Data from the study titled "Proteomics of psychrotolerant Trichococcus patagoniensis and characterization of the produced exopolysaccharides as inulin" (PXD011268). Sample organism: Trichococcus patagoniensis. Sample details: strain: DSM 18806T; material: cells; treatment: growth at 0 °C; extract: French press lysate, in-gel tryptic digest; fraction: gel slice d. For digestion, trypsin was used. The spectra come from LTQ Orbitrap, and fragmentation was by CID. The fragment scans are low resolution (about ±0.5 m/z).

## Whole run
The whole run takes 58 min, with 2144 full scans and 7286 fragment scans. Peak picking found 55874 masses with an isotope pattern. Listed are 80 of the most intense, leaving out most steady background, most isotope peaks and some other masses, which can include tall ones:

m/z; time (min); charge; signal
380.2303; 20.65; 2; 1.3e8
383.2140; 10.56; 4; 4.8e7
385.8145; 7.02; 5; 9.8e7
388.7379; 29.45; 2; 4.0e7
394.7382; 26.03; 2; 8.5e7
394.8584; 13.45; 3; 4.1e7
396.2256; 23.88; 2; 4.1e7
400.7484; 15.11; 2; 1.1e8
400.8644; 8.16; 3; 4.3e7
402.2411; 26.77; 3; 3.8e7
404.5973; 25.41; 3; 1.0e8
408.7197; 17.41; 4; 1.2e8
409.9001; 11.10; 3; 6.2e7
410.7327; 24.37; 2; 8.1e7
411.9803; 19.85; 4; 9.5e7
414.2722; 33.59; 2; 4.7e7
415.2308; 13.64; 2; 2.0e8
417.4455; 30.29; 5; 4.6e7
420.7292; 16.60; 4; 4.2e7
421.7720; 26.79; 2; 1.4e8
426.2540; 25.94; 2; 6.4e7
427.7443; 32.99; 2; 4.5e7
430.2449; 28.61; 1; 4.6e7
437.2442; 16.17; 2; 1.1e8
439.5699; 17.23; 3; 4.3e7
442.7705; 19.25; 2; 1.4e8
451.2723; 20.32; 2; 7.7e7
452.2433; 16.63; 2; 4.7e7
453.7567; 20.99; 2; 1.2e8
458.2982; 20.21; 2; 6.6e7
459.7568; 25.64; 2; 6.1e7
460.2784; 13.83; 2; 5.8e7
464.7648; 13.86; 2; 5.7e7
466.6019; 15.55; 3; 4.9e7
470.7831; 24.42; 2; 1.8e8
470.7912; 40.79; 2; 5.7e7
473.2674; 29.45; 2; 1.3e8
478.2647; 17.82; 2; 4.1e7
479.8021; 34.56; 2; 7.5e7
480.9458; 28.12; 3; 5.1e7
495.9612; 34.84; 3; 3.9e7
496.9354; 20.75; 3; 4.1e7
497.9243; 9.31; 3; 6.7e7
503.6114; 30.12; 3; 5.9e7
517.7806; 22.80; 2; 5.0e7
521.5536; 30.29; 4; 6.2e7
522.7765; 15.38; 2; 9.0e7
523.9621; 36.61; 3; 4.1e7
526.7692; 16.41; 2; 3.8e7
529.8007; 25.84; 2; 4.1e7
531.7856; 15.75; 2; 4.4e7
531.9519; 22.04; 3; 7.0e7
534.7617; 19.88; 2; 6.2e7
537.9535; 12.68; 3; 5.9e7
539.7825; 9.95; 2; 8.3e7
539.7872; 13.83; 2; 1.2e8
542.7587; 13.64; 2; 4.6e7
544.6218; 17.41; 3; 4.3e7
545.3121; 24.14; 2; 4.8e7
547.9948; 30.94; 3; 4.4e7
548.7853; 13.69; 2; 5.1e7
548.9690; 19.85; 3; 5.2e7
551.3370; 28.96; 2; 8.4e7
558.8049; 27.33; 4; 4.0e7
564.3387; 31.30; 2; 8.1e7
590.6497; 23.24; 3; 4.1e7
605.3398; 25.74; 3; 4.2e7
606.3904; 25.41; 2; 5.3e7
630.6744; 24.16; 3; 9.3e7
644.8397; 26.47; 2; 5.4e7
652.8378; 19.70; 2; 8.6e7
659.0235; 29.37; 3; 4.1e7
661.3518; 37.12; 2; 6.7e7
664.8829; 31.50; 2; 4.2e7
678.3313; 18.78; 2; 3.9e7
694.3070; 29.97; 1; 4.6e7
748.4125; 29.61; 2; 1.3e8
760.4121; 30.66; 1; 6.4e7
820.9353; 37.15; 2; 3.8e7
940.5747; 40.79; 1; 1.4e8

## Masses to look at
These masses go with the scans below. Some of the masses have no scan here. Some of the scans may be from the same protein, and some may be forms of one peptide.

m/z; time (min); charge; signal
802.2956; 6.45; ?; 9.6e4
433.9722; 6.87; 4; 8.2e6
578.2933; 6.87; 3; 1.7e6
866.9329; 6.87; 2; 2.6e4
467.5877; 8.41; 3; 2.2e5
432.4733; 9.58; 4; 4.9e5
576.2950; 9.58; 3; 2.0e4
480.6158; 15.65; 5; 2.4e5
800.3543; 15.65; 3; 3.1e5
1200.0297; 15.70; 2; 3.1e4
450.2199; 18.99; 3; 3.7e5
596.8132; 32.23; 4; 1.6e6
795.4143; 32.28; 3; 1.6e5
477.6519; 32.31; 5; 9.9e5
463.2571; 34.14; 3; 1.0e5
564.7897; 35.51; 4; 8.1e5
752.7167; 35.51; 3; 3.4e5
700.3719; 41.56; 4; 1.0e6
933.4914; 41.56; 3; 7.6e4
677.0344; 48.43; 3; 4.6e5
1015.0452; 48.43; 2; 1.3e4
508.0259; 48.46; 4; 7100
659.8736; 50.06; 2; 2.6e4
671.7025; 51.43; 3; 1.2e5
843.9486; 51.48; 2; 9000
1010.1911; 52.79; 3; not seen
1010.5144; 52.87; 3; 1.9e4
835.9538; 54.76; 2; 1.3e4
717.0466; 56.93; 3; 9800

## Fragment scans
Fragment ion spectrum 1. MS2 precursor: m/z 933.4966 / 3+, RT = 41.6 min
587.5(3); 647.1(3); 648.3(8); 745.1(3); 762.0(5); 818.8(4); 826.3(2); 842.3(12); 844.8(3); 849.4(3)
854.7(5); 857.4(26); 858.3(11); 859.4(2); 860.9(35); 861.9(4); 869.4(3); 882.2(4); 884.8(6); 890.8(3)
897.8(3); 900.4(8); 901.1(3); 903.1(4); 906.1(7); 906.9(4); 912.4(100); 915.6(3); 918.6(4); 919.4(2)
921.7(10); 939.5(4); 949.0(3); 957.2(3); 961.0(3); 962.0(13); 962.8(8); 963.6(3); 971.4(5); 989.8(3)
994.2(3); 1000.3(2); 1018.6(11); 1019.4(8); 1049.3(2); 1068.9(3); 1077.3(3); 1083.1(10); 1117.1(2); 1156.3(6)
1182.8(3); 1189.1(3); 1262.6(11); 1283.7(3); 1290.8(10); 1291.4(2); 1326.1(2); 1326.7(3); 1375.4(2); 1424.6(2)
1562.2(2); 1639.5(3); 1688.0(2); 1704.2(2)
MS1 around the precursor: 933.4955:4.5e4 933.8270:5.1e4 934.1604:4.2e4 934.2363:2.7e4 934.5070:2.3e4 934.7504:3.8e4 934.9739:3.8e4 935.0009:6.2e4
Suggested sequence: M(ox)AGPNFELTGKLVELSTHPITASGGVR - very strong
Protein: 1-(5-phosphoribosyl)-5-[(5-phosphoribosylamino)methylideneamino] imidazole-4-carboxamide isomerase (hisA, A0A2T5IDA0)
Fragment annotation:
y9: 857.4
y9 13C: 858.3
y25³⁺: 860.9
y19²⁺: 962.0
y20²⁺: 1018.6
y21²⁺: 1083.1
y24²⁺: 1262.6
y25²⁺: 1290.8

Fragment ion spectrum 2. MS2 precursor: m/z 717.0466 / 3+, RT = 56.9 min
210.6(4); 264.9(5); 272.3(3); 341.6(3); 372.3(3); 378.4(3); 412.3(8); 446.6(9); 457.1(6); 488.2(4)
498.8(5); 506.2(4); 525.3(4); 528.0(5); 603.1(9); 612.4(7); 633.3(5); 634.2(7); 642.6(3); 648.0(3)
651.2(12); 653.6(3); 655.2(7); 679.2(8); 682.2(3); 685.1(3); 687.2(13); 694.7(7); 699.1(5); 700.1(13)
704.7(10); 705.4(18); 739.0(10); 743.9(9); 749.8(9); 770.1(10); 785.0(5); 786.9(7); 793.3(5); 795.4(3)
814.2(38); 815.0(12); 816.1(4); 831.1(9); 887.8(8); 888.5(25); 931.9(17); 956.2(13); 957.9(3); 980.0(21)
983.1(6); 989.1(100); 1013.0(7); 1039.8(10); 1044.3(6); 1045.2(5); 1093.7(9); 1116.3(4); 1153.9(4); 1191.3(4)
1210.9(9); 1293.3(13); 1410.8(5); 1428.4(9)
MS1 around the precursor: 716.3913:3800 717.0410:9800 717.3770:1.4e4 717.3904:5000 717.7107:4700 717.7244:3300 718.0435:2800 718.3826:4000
Suggested sequence: ATDSFEAAADVIERIVLKNS - very strong
Protein: Phosphate transport regulator (C8U37_105113, A0A2T5IN23)
Fragment annotation:
b6-H2O: 633.3
b6: 651.2
y12²⁺: 679.2
y13-H2O²⁺: 705.4
b14²⁺: 739.0
y14²⁺: 749.8
b8: 793.3
b15²⁺: 795.4
y15²⁺: 814.2
y16²⁺: 887.8
y17²⁺: 931.9
y18-H2O²⁺: 980.0
y18²⁺: 989.1
y19²⁺: 1039.8

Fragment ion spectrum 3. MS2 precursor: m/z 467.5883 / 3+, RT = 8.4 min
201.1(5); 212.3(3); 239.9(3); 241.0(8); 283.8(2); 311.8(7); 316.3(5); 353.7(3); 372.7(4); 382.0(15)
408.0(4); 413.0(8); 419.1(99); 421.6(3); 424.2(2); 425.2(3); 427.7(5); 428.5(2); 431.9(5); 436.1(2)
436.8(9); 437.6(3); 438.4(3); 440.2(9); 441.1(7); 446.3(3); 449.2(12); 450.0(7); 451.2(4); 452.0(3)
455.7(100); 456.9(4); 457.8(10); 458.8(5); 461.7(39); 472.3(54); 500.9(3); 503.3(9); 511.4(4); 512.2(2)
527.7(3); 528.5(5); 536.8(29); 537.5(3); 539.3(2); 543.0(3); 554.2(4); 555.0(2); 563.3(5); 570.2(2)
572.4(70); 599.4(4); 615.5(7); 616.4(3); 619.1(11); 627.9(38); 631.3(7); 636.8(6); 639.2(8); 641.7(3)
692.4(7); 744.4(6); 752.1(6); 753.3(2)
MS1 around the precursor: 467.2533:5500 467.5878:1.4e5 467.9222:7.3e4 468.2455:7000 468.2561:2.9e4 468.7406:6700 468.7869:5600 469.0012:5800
Suggested sequence: QEAEAQIKAREK - very strong
Protein: Membrane protein insertase YidC (yidC, A0A2T5IIH7)
Fragment annotation:
y10³⁺: 382.0
b11³⁺: 419.1
y7²⁺: 436.8
b4-H2O: 440.2
parent-H2O³⁺: 461.7
y8²⁺: 472.3
y4: 503.3
y9²⁺: 536.8
y10²⁺: 572.4
b11²⁺: 627.9
y5: 631.3
b6-H2O: 639.2
y6: 744.4

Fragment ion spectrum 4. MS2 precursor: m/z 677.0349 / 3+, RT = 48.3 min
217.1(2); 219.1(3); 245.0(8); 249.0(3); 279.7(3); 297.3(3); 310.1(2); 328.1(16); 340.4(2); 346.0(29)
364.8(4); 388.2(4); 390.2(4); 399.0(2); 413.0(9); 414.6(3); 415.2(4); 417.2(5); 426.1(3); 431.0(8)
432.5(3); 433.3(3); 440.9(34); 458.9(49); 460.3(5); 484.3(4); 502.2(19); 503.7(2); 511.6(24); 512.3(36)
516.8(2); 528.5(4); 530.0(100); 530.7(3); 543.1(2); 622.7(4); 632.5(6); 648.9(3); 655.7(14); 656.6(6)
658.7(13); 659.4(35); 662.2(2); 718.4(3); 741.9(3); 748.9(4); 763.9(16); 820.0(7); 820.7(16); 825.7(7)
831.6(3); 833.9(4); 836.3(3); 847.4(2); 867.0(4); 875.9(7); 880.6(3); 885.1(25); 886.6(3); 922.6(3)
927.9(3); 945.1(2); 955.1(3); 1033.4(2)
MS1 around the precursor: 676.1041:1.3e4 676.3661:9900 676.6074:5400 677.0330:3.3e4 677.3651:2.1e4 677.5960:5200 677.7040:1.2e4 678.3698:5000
Suggested sequence: M(ox)IEIWPAIDLIDNKSVR - very strong
Protein: 1-(5-phosphoribosyl)-5-[(5-phosphoribosylamino)methylideneamino] imidazole-4-carboxamide isomerase (hisA, A0A2T5IDA0)
Fragment annotation:
y4²⁺: 245.0
b3: 390.2
y9²⁺: 530.0
y6: 718.4
y13²⁺: 763.9
y14²⁺: 820.7
y7: 831.6
y15²⁺: 885.1

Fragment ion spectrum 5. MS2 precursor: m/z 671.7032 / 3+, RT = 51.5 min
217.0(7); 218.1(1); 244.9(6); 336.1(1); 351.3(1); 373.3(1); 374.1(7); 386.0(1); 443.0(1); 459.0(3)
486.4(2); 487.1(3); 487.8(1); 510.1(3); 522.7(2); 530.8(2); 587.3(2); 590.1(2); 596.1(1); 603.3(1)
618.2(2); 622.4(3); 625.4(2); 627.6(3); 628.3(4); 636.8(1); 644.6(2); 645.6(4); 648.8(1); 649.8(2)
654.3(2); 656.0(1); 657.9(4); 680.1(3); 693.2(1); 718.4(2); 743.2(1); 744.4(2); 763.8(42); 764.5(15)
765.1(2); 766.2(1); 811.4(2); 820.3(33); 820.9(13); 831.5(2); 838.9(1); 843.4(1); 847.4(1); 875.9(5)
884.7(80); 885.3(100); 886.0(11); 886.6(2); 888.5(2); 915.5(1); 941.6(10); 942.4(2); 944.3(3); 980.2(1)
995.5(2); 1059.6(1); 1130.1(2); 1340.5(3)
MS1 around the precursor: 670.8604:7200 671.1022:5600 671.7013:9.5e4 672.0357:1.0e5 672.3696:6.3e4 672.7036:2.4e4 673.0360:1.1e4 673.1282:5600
Compared with scan 4, this peptide measures about 16.00 Da lighter. Shared peaks include that scan's y13²⁺, y14²⁺ and y15²⁺. Moved by the same mass: that scan's b3 to 374.1.
Suggested sequence: MIEIWPAIDLIDNKSVR - very strong
Protein: 1-(5-phosphoribosyl)-5-[(5-phosphoribosylamino)methylideneamino] imidazole-4-carboxamide isomerase (hisA, A0A2T5IDA0)
Fragment annotation:
a2: 217.0
b2: 244.9
b3: 374.1
b4: 487.1
y11²⁺: 622.4
y13²⁺: 763.8
y14²⁺: 820.3
y15-H2O²⁺: 875.9
y15²⁺: 885.3
y16²⁺: 941.6
y8: 944.3
y12: 1340.5

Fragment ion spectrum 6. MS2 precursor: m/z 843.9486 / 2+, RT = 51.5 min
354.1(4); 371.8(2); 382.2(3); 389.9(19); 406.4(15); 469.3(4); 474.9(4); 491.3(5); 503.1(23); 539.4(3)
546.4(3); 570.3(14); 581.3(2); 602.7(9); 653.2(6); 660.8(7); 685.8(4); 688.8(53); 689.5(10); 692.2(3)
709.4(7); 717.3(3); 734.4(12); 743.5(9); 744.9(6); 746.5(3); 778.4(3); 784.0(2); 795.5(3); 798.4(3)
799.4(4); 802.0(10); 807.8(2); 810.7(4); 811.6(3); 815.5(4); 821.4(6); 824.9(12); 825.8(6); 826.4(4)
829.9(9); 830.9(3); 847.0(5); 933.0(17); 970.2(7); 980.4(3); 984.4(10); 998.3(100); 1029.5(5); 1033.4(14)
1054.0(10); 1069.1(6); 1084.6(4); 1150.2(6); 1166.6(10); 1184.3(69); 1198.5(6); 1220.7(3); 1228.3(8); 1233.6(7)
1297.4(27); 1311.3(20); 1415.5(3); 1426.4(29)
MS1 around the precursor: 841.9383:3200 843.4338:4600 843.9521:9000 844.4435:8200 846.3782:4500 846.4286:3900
Suggested sequence: M(ox)IEIWPAIDLIDNK - very strong
Protein: 1-(5-phosphoribosyl)-5-[(5-phosphoribosylamino)methylideneamino] imidazole-4-carboxamide isomerase (hisA, A0A2T5IDA0)
Fragment annotation:
b3-H2O: 371.8
b3: 389.9
y7-H2O²⁺: 406.4
a4: 474.9
b4: 503.1
y6: 717.3
b8: 970.2
y9-H2O: 980.4
y9: 998.3
y10: 1184.3
b10: 1198.5
y11: 1297.4
b11: 1311.3
y12 or b12: 1426.4

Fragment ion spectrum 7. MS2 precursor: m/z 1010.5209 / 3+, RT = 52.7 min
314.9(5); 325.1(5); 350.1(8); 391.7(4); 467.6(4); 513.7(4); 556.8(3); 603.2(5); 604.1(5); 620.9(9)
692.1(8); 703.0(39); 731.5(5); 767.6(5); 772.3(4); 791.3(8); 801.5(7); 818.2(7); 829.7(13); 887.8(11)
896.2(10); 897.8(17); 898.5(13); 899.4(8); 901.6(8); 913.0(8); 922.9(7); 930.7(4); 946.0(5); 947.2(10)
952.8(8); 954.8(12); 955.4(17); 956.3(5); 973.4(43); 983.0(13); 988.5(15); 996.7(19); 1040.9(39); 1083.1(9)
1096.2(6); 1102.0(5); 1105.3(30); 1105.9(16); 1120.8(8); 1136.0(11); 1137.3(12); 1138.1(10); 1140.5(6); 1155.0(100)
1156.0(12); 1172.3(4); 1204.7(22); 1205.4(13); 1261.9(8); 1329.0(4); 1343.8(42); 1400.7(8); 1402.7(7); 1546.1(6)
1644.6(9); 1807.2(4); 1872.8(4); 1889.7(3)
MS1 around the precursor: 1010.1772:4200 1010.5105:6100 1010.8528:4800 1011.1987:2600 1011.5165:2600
Suggested sequence: QTIYDVVEATNPM(ox)ALGGIIYTDISKDGK isolated at M+1 - strong
Protein: 1-(5-phosphoribosyl)-5-[(5-phosphoribosylamino)methylideneamino] imidazole-4-carboxamide isomerase (hisA, A0A2T5IDA0)
Fragment annotation:
b3-H2O: 325.1
y9²⁺: 513.7
b5-H2O: 603.2
b7-H2O: 801.5
y25³⁺: 896.2
y17²⁺: 897.8
y18²⁺: 955.4
y19-H2O²⁺: 996.7
y20²⁺: 1040.9
y21²⁺: 1105.3
y22²⁺: 1155.0
y23²⁺: 1204.7
y24²⁺: 1261.9
y25²⁺: 1343.8

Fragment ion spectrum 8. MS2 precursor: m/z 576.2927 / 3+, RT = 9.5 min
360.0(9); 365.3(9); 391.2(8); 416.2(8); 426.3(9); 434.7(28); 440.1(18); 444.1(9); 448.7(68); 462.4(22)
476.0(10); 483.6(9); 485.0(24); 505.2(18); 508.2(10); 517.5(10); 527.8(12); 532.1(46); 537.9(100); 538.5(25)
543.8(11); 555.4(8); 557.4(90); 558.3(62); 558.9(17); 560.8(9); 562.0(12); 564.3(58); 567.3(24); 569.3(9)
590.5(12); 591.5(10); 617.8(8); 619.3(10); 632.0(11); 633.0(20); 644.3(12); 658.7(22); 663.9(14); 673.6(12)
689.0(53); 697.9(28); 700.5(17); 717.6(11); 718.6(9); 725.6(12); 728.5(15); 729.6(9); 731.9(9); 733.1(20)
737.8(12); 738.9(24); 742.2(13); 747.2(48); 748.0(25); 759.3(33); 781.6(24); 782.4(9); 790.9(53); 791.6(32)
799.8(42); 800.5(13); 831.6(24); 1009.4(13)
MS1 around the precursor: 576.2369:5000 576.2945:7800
Suggested sequence: DRETQEHLQKEVSK - strong
Protein: Membrane protein insertase YidC (yidC, A0A2T5IIH7)
Fragment annotation:
b7²⁺: 448.7
y4: 462.4
y8²⁺: 485.0
b8²⁺: 505.2
b9²⁺: 569.3
y5: 590.5
y11²⁺: 663.9
b11-H2O²⁺: 689.0
b11²⁺: 697.9
y6-H2O: 700.5
y12²⁺: 728.5
b12²⁺: 747.2
b6: 759.3
b13²⁺: 790.9
y7: 831.6

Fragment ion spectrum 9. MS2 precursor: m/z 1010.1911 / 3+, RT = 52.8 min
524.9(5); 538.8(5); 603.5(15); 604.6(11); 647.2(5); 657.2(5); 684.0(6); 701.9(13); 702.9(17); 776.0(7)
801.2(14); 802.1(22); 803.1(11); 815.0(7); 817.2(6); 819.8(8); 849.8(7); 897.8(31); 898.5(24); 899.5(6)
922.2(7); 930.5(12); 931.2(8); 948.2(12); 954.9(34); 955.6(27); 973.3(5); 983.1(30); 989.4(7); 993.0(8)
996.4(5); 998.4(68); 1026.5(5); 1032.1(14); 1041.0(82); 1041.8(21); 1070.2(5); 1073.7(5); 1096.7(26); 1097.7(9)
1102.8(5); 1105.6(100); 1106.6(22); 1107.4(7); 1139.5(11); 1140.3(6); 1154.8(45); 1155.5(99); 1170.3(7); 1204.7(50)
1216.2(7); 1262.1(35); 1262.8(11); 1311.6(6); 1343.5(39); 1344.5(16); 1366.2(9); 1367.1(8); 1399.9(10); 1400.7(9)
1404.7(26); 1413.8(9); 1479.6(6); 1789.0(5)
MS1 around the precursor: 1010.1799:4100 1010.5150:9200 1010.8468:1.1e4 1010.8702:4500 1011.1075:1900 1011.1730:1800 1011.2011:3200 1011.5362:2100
Suggested sequence: QTIYDVVEATNPM(ox)ALGGIIYTDISKDGK - very strong
Protein: 1-(5-phosphoribosyl)-5-[(5-phosphoribosylamino)methylideneamino] imidazole-4-carboxamide isomerase (hisA, A0A2T5IDA0)
Fragment annotation:
y13²⁺: 684.0
y15²⁺: 776.0
y16²⁺: 849.8
y17²⁺: 897.8
b8-H2O: 930.5
y18²⁺: 954.9
b19-H2O²⁺: 993.0
y19-H2O²⁺: 996.4
y9: 1026.5
y20-H2O²⁺: 1032.1
y20²⁺: 1041.0
y21-H2O²⁺: 1096.7
y21²⁺: 1105.6
y10: 1139.5
y22²⁺: 1155.5
y23²⁺: 1204.7
y24²⁺: 1262.1
y25²⁺: 1343.5
y14: 1479.6

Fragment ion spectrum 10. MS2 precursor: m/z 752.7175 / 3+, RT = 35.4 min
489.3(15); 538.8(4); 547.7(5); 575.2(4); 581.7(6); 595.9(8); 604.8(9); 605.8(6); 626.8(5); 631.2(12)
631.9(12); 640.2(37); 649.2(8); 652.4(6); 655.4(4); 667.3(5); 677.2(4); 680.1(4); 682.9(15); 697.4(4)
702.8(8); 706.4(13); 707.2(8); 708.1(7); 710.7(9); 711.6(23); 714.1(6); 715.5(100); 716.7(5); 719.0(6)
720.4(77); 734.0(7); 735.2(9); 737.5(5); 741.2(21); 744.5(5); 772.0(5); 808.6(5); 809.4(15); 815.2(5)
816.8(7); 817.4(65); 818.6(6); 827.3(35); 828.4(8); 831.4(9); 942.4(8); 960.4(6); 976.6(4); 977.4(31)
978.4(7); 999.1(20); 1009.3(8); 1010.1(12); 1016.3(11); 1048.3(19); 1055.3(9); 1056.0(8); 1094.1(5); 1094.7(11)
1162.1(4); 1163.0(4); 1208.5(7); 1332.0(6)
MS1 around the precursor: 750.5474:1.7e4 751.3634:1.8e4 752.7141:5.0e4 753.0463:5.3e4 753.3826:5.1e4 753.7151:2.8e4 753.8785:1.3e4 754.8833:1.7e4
Suggested sequence: THFKLSIPGLNAC(cam)PNC(cam)GELK - very strong
Protein: Large ribosomal subunit protein bL32 (rpmF, A0A2T5IR30)
Fragment annotation:
y8²⁺: 489.3
y10²⁺: 581.7
b11²⁺: 604.8
b12²⁺: 640.2
b6-NH3: 697.4
y13-H2O²⁺: 706.4
b13-H2O²⁺: 711.6
y13²⁺: 715.5
y6 or b13²⁺: 720.4
y14²⁺: 772.0
b7-H2O: 809.4
y7: 817.4
y7 13C: 818.6
b7: 827.3
b7 13C: 828.4
y8-NH3: 960.4
y8: 977.4
y8 13C: 978.4
b18²⁺: 999.1
y18²⁺: 1009.3
y9: 1048.3
b10: 1094.7

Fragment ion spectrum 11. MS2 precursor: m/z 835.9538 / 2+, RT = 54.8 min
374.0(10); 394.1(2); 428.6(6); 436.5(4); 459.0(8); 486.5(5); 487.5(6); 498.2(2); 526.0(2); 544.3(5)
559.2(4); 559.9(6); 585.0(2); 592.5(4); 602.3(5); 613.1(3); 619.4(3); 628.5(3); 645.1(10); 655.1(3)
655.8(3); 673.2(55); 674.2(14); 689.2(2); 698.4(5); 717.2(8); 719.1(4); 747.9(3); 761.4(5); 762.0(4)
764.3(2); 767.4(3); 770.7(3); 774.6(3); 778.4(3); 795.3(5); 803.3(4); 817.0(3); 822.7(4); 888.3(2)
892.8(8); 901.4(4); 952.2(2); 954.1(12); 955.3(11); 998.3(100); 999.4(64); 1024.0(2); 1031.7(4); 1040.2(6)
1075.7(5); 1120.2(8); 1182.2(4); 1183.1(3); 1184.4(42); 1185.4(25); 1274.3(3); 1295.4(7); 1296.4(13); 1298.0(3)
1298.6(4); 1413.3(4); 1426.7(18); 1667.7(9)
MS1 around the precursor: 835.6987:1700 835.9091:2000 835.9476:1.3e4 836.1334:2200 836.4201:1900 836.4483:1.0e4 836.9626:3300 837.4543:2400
Compared with scan 6, the neutral mass is about 15.99 Da lighter. Recurring here: that scan's y6, y9 and y10. Moved by the same mass: that scan's b3 to 374.0, b8 to 954.1, b11 to 1295.4.
Suggested sequence: MIEIWPAIDLIDNK - very strong
Protein: 1-(5-phosphoribosyl)-5-[(5-phosphoribosylamino)methylideneamino] imidazole-4-carboxamide isomerase (hisA, A0A2T5IDA0)
Fragment annotation:
b3: 374.0
a4: 459.0
y5: 602.3
a5: 645.1
b5-H2O: 655.1
b5: 673.2
b5 13C: 674.2
y6: 717.2
y8: 901.4
b8: 954.1
y9: 998.3
y9 13C: 999.4
y10: 1184.4
y10 13C: 1185.4
b11: 1295.4
y12: 1426.7

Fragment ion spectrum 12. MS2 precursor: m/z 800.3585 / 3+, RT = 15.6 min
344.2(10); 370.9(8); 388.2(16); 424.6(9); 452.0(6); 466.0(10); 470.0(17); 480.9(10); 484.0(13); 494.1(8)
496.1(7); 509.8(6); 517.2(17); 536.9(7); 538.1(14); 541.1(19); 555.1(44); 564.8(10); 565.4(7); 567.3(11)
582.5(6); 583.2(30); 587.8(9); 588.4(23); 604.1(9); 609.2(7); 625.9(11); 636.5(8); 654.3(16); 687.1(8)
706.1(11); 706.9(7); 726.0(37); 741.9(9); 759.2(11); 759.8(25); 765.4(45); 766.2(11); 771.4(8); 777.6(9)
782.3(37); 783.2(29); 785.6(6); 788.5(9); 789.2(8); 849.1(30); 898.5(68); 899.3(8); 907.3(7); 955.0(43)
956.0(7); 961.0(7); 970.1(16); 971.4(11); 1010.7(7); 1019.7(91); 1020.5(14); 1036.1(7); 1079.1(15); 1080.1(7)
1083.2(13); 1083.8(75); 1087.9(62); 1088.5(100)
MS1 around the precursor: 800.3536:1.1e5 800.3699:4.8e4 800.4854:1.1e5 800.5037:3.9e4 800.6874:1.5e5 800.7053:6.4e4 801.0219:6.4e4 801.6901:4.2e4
Suggested sequence: SHHVC(cam)ASC(cam)GHYDGEVVIEKQS - very strong
Protein: Large ribosomal subunit protein bL32 (rpmF, A0A2T5IR30)
Fragment annotation:
y3-H2O or b3-H2O: 344.2
y14³⁺: 541.1
b10²⁺: 567.3
y19³⁺ or b13-H2O²⁺: 726.0
b15²⁺: 849.1
b16²⁺: 898.5
b17²⁺: 955.0
y17-H2O²⁺: 961.0
y17²⁺: 970.1
y9-NH3: 971.4
y18²⁺ or b18²⁺: 1019.7
b19²⁺: 1083.8
y19²⁺: 1087.9

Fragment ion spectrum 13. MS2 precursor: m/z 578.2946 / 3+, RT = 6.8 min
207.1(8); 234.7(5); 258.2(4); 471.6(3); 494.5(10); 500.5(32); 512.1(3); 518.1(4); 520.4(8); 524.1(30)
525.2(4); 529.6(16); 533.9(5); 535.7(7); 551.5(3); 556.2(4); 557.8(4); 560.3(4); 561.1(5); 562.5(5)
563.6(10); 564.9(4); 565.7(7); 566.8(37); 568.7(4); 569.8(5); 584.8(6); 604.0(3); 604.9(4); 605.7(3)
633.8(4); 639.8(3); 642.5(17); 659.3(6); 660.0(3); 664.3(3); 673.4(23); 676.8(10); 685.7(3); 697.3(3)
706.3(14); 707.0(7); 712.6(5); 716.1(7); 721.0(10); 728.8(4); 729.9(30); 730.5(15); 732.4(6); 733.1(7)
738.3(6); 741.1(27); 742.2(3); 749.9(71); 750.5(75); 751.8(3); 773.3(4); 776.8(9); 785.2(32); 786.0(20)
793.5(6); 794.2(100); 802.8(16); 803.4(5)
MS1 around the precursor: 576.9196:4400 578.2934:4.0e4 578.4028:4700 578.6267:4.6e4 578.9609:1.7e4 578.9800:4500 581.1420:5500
Suggested sequence: YASKDRETQEHLQK - very strong
Protein: Membrane protein insertase YidC (yidC, A0A2T5IIH7)
Fragment annotation:
a2: 207.1
y12³⁺: 500.5
y13³⁺: 524.1
y10²⁺: 642.5
b11²⁺: 673.4
y11²⁺: 706.3
b12-H2O²⁺: 721.0
b12²⁺: 729.9
y12-H2O²⁺: 741.1
y12²⁺: 749.9
y13²⁺ or b13-H2O²⁺: 785.2
b13²⁺: 794.2

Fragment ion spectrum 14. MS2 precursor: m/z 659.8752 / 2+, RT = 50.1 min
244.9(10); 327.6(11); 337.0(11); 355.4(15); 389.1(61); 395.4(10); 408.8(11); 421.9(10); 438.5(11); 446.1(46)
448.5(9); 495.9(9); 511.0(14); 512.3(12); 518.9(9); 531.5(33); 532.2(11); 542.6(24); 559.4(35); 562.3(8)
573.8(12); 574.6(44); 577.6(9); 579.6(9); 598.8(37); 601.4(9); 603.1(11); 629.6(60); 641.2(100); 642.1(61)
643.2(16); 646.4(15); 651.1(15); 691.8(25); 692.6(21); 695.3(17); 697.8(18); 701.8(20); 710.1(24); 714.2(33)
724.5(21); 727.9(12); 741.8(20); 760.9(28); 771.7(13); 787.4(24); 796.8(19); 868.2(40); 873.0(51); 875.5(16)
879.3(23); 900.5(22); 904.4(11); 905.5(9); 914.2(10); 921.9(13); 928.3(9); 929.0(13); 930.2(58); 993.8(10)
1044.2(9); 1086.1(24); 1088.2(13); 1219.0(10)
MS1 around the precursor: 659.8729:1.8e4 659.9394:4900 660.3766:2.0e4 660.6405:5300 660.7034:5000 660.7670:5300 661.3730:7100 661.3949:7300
Suggested sequence: GITFLDLLGNQK - very strong
Protein: Adapter protein MecA (mecA, A0A2T5IQZ6)
Fragment annotation:
y6²⁺: 337.0
y3: 389.1
y4: 446.1
b5: 532.2
y5: 559.4
parent-H2O²⁺: 651.1
y7: 787.4
y8: 900.5
b9: 930.2

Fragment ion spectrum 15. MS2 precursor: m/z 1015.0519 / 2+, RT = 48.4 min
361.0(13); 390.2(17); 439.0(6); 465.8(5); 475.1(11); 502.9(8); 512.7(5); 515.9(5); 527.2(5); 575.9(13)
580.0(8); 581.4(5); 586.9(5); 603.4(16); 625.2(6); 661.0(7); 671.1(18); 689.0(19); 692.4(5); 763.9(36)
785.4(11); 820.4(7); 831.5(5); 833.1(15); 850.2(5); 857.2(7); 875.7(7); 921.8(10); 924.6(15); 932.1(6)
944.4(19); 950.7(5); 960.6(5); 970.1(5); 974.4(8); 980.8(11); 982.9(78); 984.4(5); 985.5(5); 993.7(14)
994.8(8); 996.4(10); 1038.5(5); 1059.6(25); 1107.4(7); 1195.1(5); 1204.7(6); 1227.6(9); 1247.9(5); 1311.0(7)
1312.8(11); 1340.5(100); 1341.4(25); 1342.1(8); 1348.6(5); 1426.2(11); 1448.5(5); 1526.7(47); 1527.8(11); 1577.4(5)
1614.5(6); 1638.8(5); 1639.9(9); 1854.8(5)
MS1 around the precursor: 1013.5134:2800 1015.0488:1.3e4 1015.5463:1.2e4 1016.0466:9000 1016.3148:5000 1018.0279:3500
Same neutral mass as scan 4, at another charge and at about the same time. Recurring here: scan 4's b3, y7, y13²⁺ and y14²⁺.
Suggested sequence: M(ox)IEIWPAIDLIDNKSVR - very strong
Protein: 1-(5-phosphoribosyl)-5-[(5-phosphoribosylamino)methylideneamino] imidazole-4-carboxamide isomerase (hisA, A0A2T5IDA0)
Fragment annotation:
y3: 361.0
b3: 390.2
a4: 475.1
b4: 502.9
y10²⁺: 586.9
y5: 603.4
b5-H2O or y12²⁺: 671.1
b5: 689.0
y13²⁺: 763.9
y14²⁺: 820.4
y7: 831.5
b7: 857.2
y8: 944.4
y9: 1059.6
y12: 1340.5
y12 13C: 1341.4
y13: 1526.7
y13 13C: 1527.8
y14: 1639.9
b16: 1854.8

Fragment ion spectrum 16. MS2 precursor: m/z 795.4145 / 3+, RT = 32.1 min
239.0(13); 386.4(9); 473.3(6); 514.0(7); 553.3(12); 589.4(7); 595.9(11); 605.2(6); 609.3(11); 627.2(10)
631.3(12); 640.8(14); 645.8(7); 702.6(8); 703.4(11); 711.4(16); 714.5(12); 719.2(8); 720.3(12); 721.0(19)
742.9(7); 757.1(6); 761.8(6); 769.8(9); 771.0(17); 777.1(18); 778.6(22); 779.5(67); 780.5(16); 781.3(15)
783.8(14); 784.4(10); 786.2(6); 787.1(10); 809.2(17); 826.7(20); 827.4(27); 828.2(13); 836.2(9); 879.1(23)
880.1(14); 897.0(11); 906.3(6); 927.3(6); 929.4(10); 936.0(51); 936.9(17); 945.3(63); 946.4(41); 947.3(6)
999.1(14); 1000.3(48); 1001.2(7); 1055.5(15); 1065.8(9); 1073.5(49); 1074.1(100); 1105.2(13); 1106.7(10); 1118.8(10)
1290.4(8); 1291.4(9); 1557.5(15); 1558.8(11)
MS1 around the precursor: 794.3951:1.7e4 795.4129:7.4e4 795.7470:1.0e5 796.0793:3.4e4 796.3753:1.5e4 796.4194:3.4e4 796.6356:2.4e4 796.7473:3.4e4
Against scan 10, this peptide measures about 128.09 Da heavier. Recurring here: scan 10's b11²⁺ and b18²⁺. Moved by the same mass, divided by the ion's charge: that scan's y7 to 945.3 (y8 here), y8 to 1105.2 (y9 here), y8²⁺ to 553.3 (y9²⁺ here), y10²⁺ to 645.8 (y11²⁺ here), y13²⁺ to 779.5 (y14²⁺ here).
Suggested sequence: THFKLSIPGLNAC(cam)PNC(cam)GELKK - very strong
Protein: Large ribosomal subunit protein bL32 (rpmF, A0A2T5IR30)
Fragment annotation:
b2: 239.0
y8²⁺: 473.3
y9²⁺: 553.3
b11-H2O²⁺: 595.9
b11²⁺: 605.2
b5-H2O: 609.3
b5: 627.2
b12-H2O²⁺: 631.3
b12²⁺: 640.8
y11²⁺: 645.8
y12²⁺: 702.6
b13-H2O²⁺: 711.4
b6: 714.5
b13²⁺: 720.3
y20³⁺: 761.8
y14²⁺: 779.5
b7-H2O: 809.2
y15²⁺: 836.2
y16²⁺: 879.1
b16-H2O²⁺: 897.0
y17²⁺: 936.0
y8: 945.3
y8 13C: 946.4
b18²⁺: 999.1
y18²⁺: 1000.3
b19²⁺: 1055.5
y19²⁺: 1073.5
y9: 1105.2
y11: 1290.4
y14: 1557.5

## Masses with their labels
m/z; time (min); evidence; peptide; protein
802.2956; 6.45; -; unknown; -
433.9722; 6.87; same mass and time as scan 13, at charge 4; YASKDRETQEHLQK; yidC
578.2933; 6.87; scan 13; YASKDRETQEHLQK; yidC
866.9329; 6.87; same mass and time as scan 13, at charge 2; YASKDRETQEHLQK; yidC
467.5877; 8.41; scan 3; QEAEAQIKAREK; yidC
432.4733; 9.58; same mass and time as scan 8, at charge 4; DRETQEHLQKEVSK; yidC
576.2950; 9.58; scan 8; DRETQEHLQKEVSK; yidC
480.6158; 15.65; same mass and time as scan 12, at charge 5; SHHVC(cam)ASC(cam)GHYDGEVVIEKQS; rpmF
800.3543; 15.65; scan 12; SHHVC(cam)ASC(cam)GHYDGEVVIEKQS; rpmF
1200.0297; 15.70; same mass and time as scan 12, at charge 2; SHHVC(cam)ASC(cam)GHYDGEVVIEKQS; rpmF
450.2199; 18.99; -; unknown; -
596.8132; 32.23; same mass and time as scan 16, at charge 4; THFKLSIPGLNAC(cam)PNC(cam)GELKK; rpmF
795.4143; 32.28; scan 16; THFKLSIPGLNAC(cam)PNC(cam)GELKK; rpmF
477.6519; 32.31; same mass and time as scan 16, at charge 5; THFKLSIPGLNAC(cam)PNC(cam)GELKK; rpmF
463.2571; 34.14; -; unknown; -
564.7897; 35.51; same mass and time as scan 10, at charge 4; THFKLSIPGLNAC(cam)PNC(cam)GELK; rpmF
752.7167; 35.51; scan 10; THFKLSIPGLNAC(cam)PNC(cam)GELK; rpmF
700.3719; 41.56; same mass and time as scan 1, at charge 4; M(ox)AGPNFELTGKLVELSTHPITASGGVR; hisA
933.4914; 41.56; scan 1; M(ox)AGPNFELTGKLVELSTHPITASGGVR; hisA
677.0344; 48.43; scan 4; M(ox)IEIWPAIDLIDNKSVR; hisA
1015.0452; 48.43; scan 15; M(ox)IEIWPAIDLIDNKSVR; hisA
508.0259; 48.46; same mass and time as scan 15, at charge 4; M(ox)IEIWPAIDLIDNKSVR; hisA
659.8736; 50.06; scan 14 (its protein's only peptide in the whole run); GITFLDLLGNQK; mecA (rests on one peptide)
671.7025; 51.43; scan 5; MIEIWPAIDLIDNKSVR; hisA
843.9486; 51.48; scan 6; M(ox)IEIWPAIDLIDNK; hisA
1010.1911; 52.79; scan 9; QTIYDVVEATNPM(ox)ALGGIIYTDISKDGK; hisA
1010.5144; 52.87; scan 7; QTIYDVVEATNPM(ox)ALGGIIYTDISKDGK isolated at M+1; hisA
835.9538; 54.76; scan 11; MIEIWPAIDLIDNK; hisA
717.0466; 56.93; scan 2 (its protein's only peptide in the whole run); ATDSFEAAADVIERIVLKNS; Phosphate transport regulator (A0A2T5IN23) (rests on one peptide)

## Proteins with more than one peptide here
- Scans 1, 4, 5, 6, 7, 9, 11 and 15: 4 peptides of 1-(5-phosphoribosyl)-5-[(5-phosphoribosylamino)methylideneamino] imidazole-4-carboxamide isomerase (hisA, A0A2T5IDA0). These scans cover residues 1-17 and 148-202 of its 234 residues.
- Scans 3, 8 and 13: 3 peptides of Membrane protein insertase YidC (yidC, A0A2T5IIH7). These scans cover residues 102-119 and 251-262 of its 276 residues.
- Scans 10, 12 and 16: 3 peptides of Large ribosomal subunit protein bL32 (rpmF, A0A2T5IR30). These scans cover residues 18-59 of its 59 residues.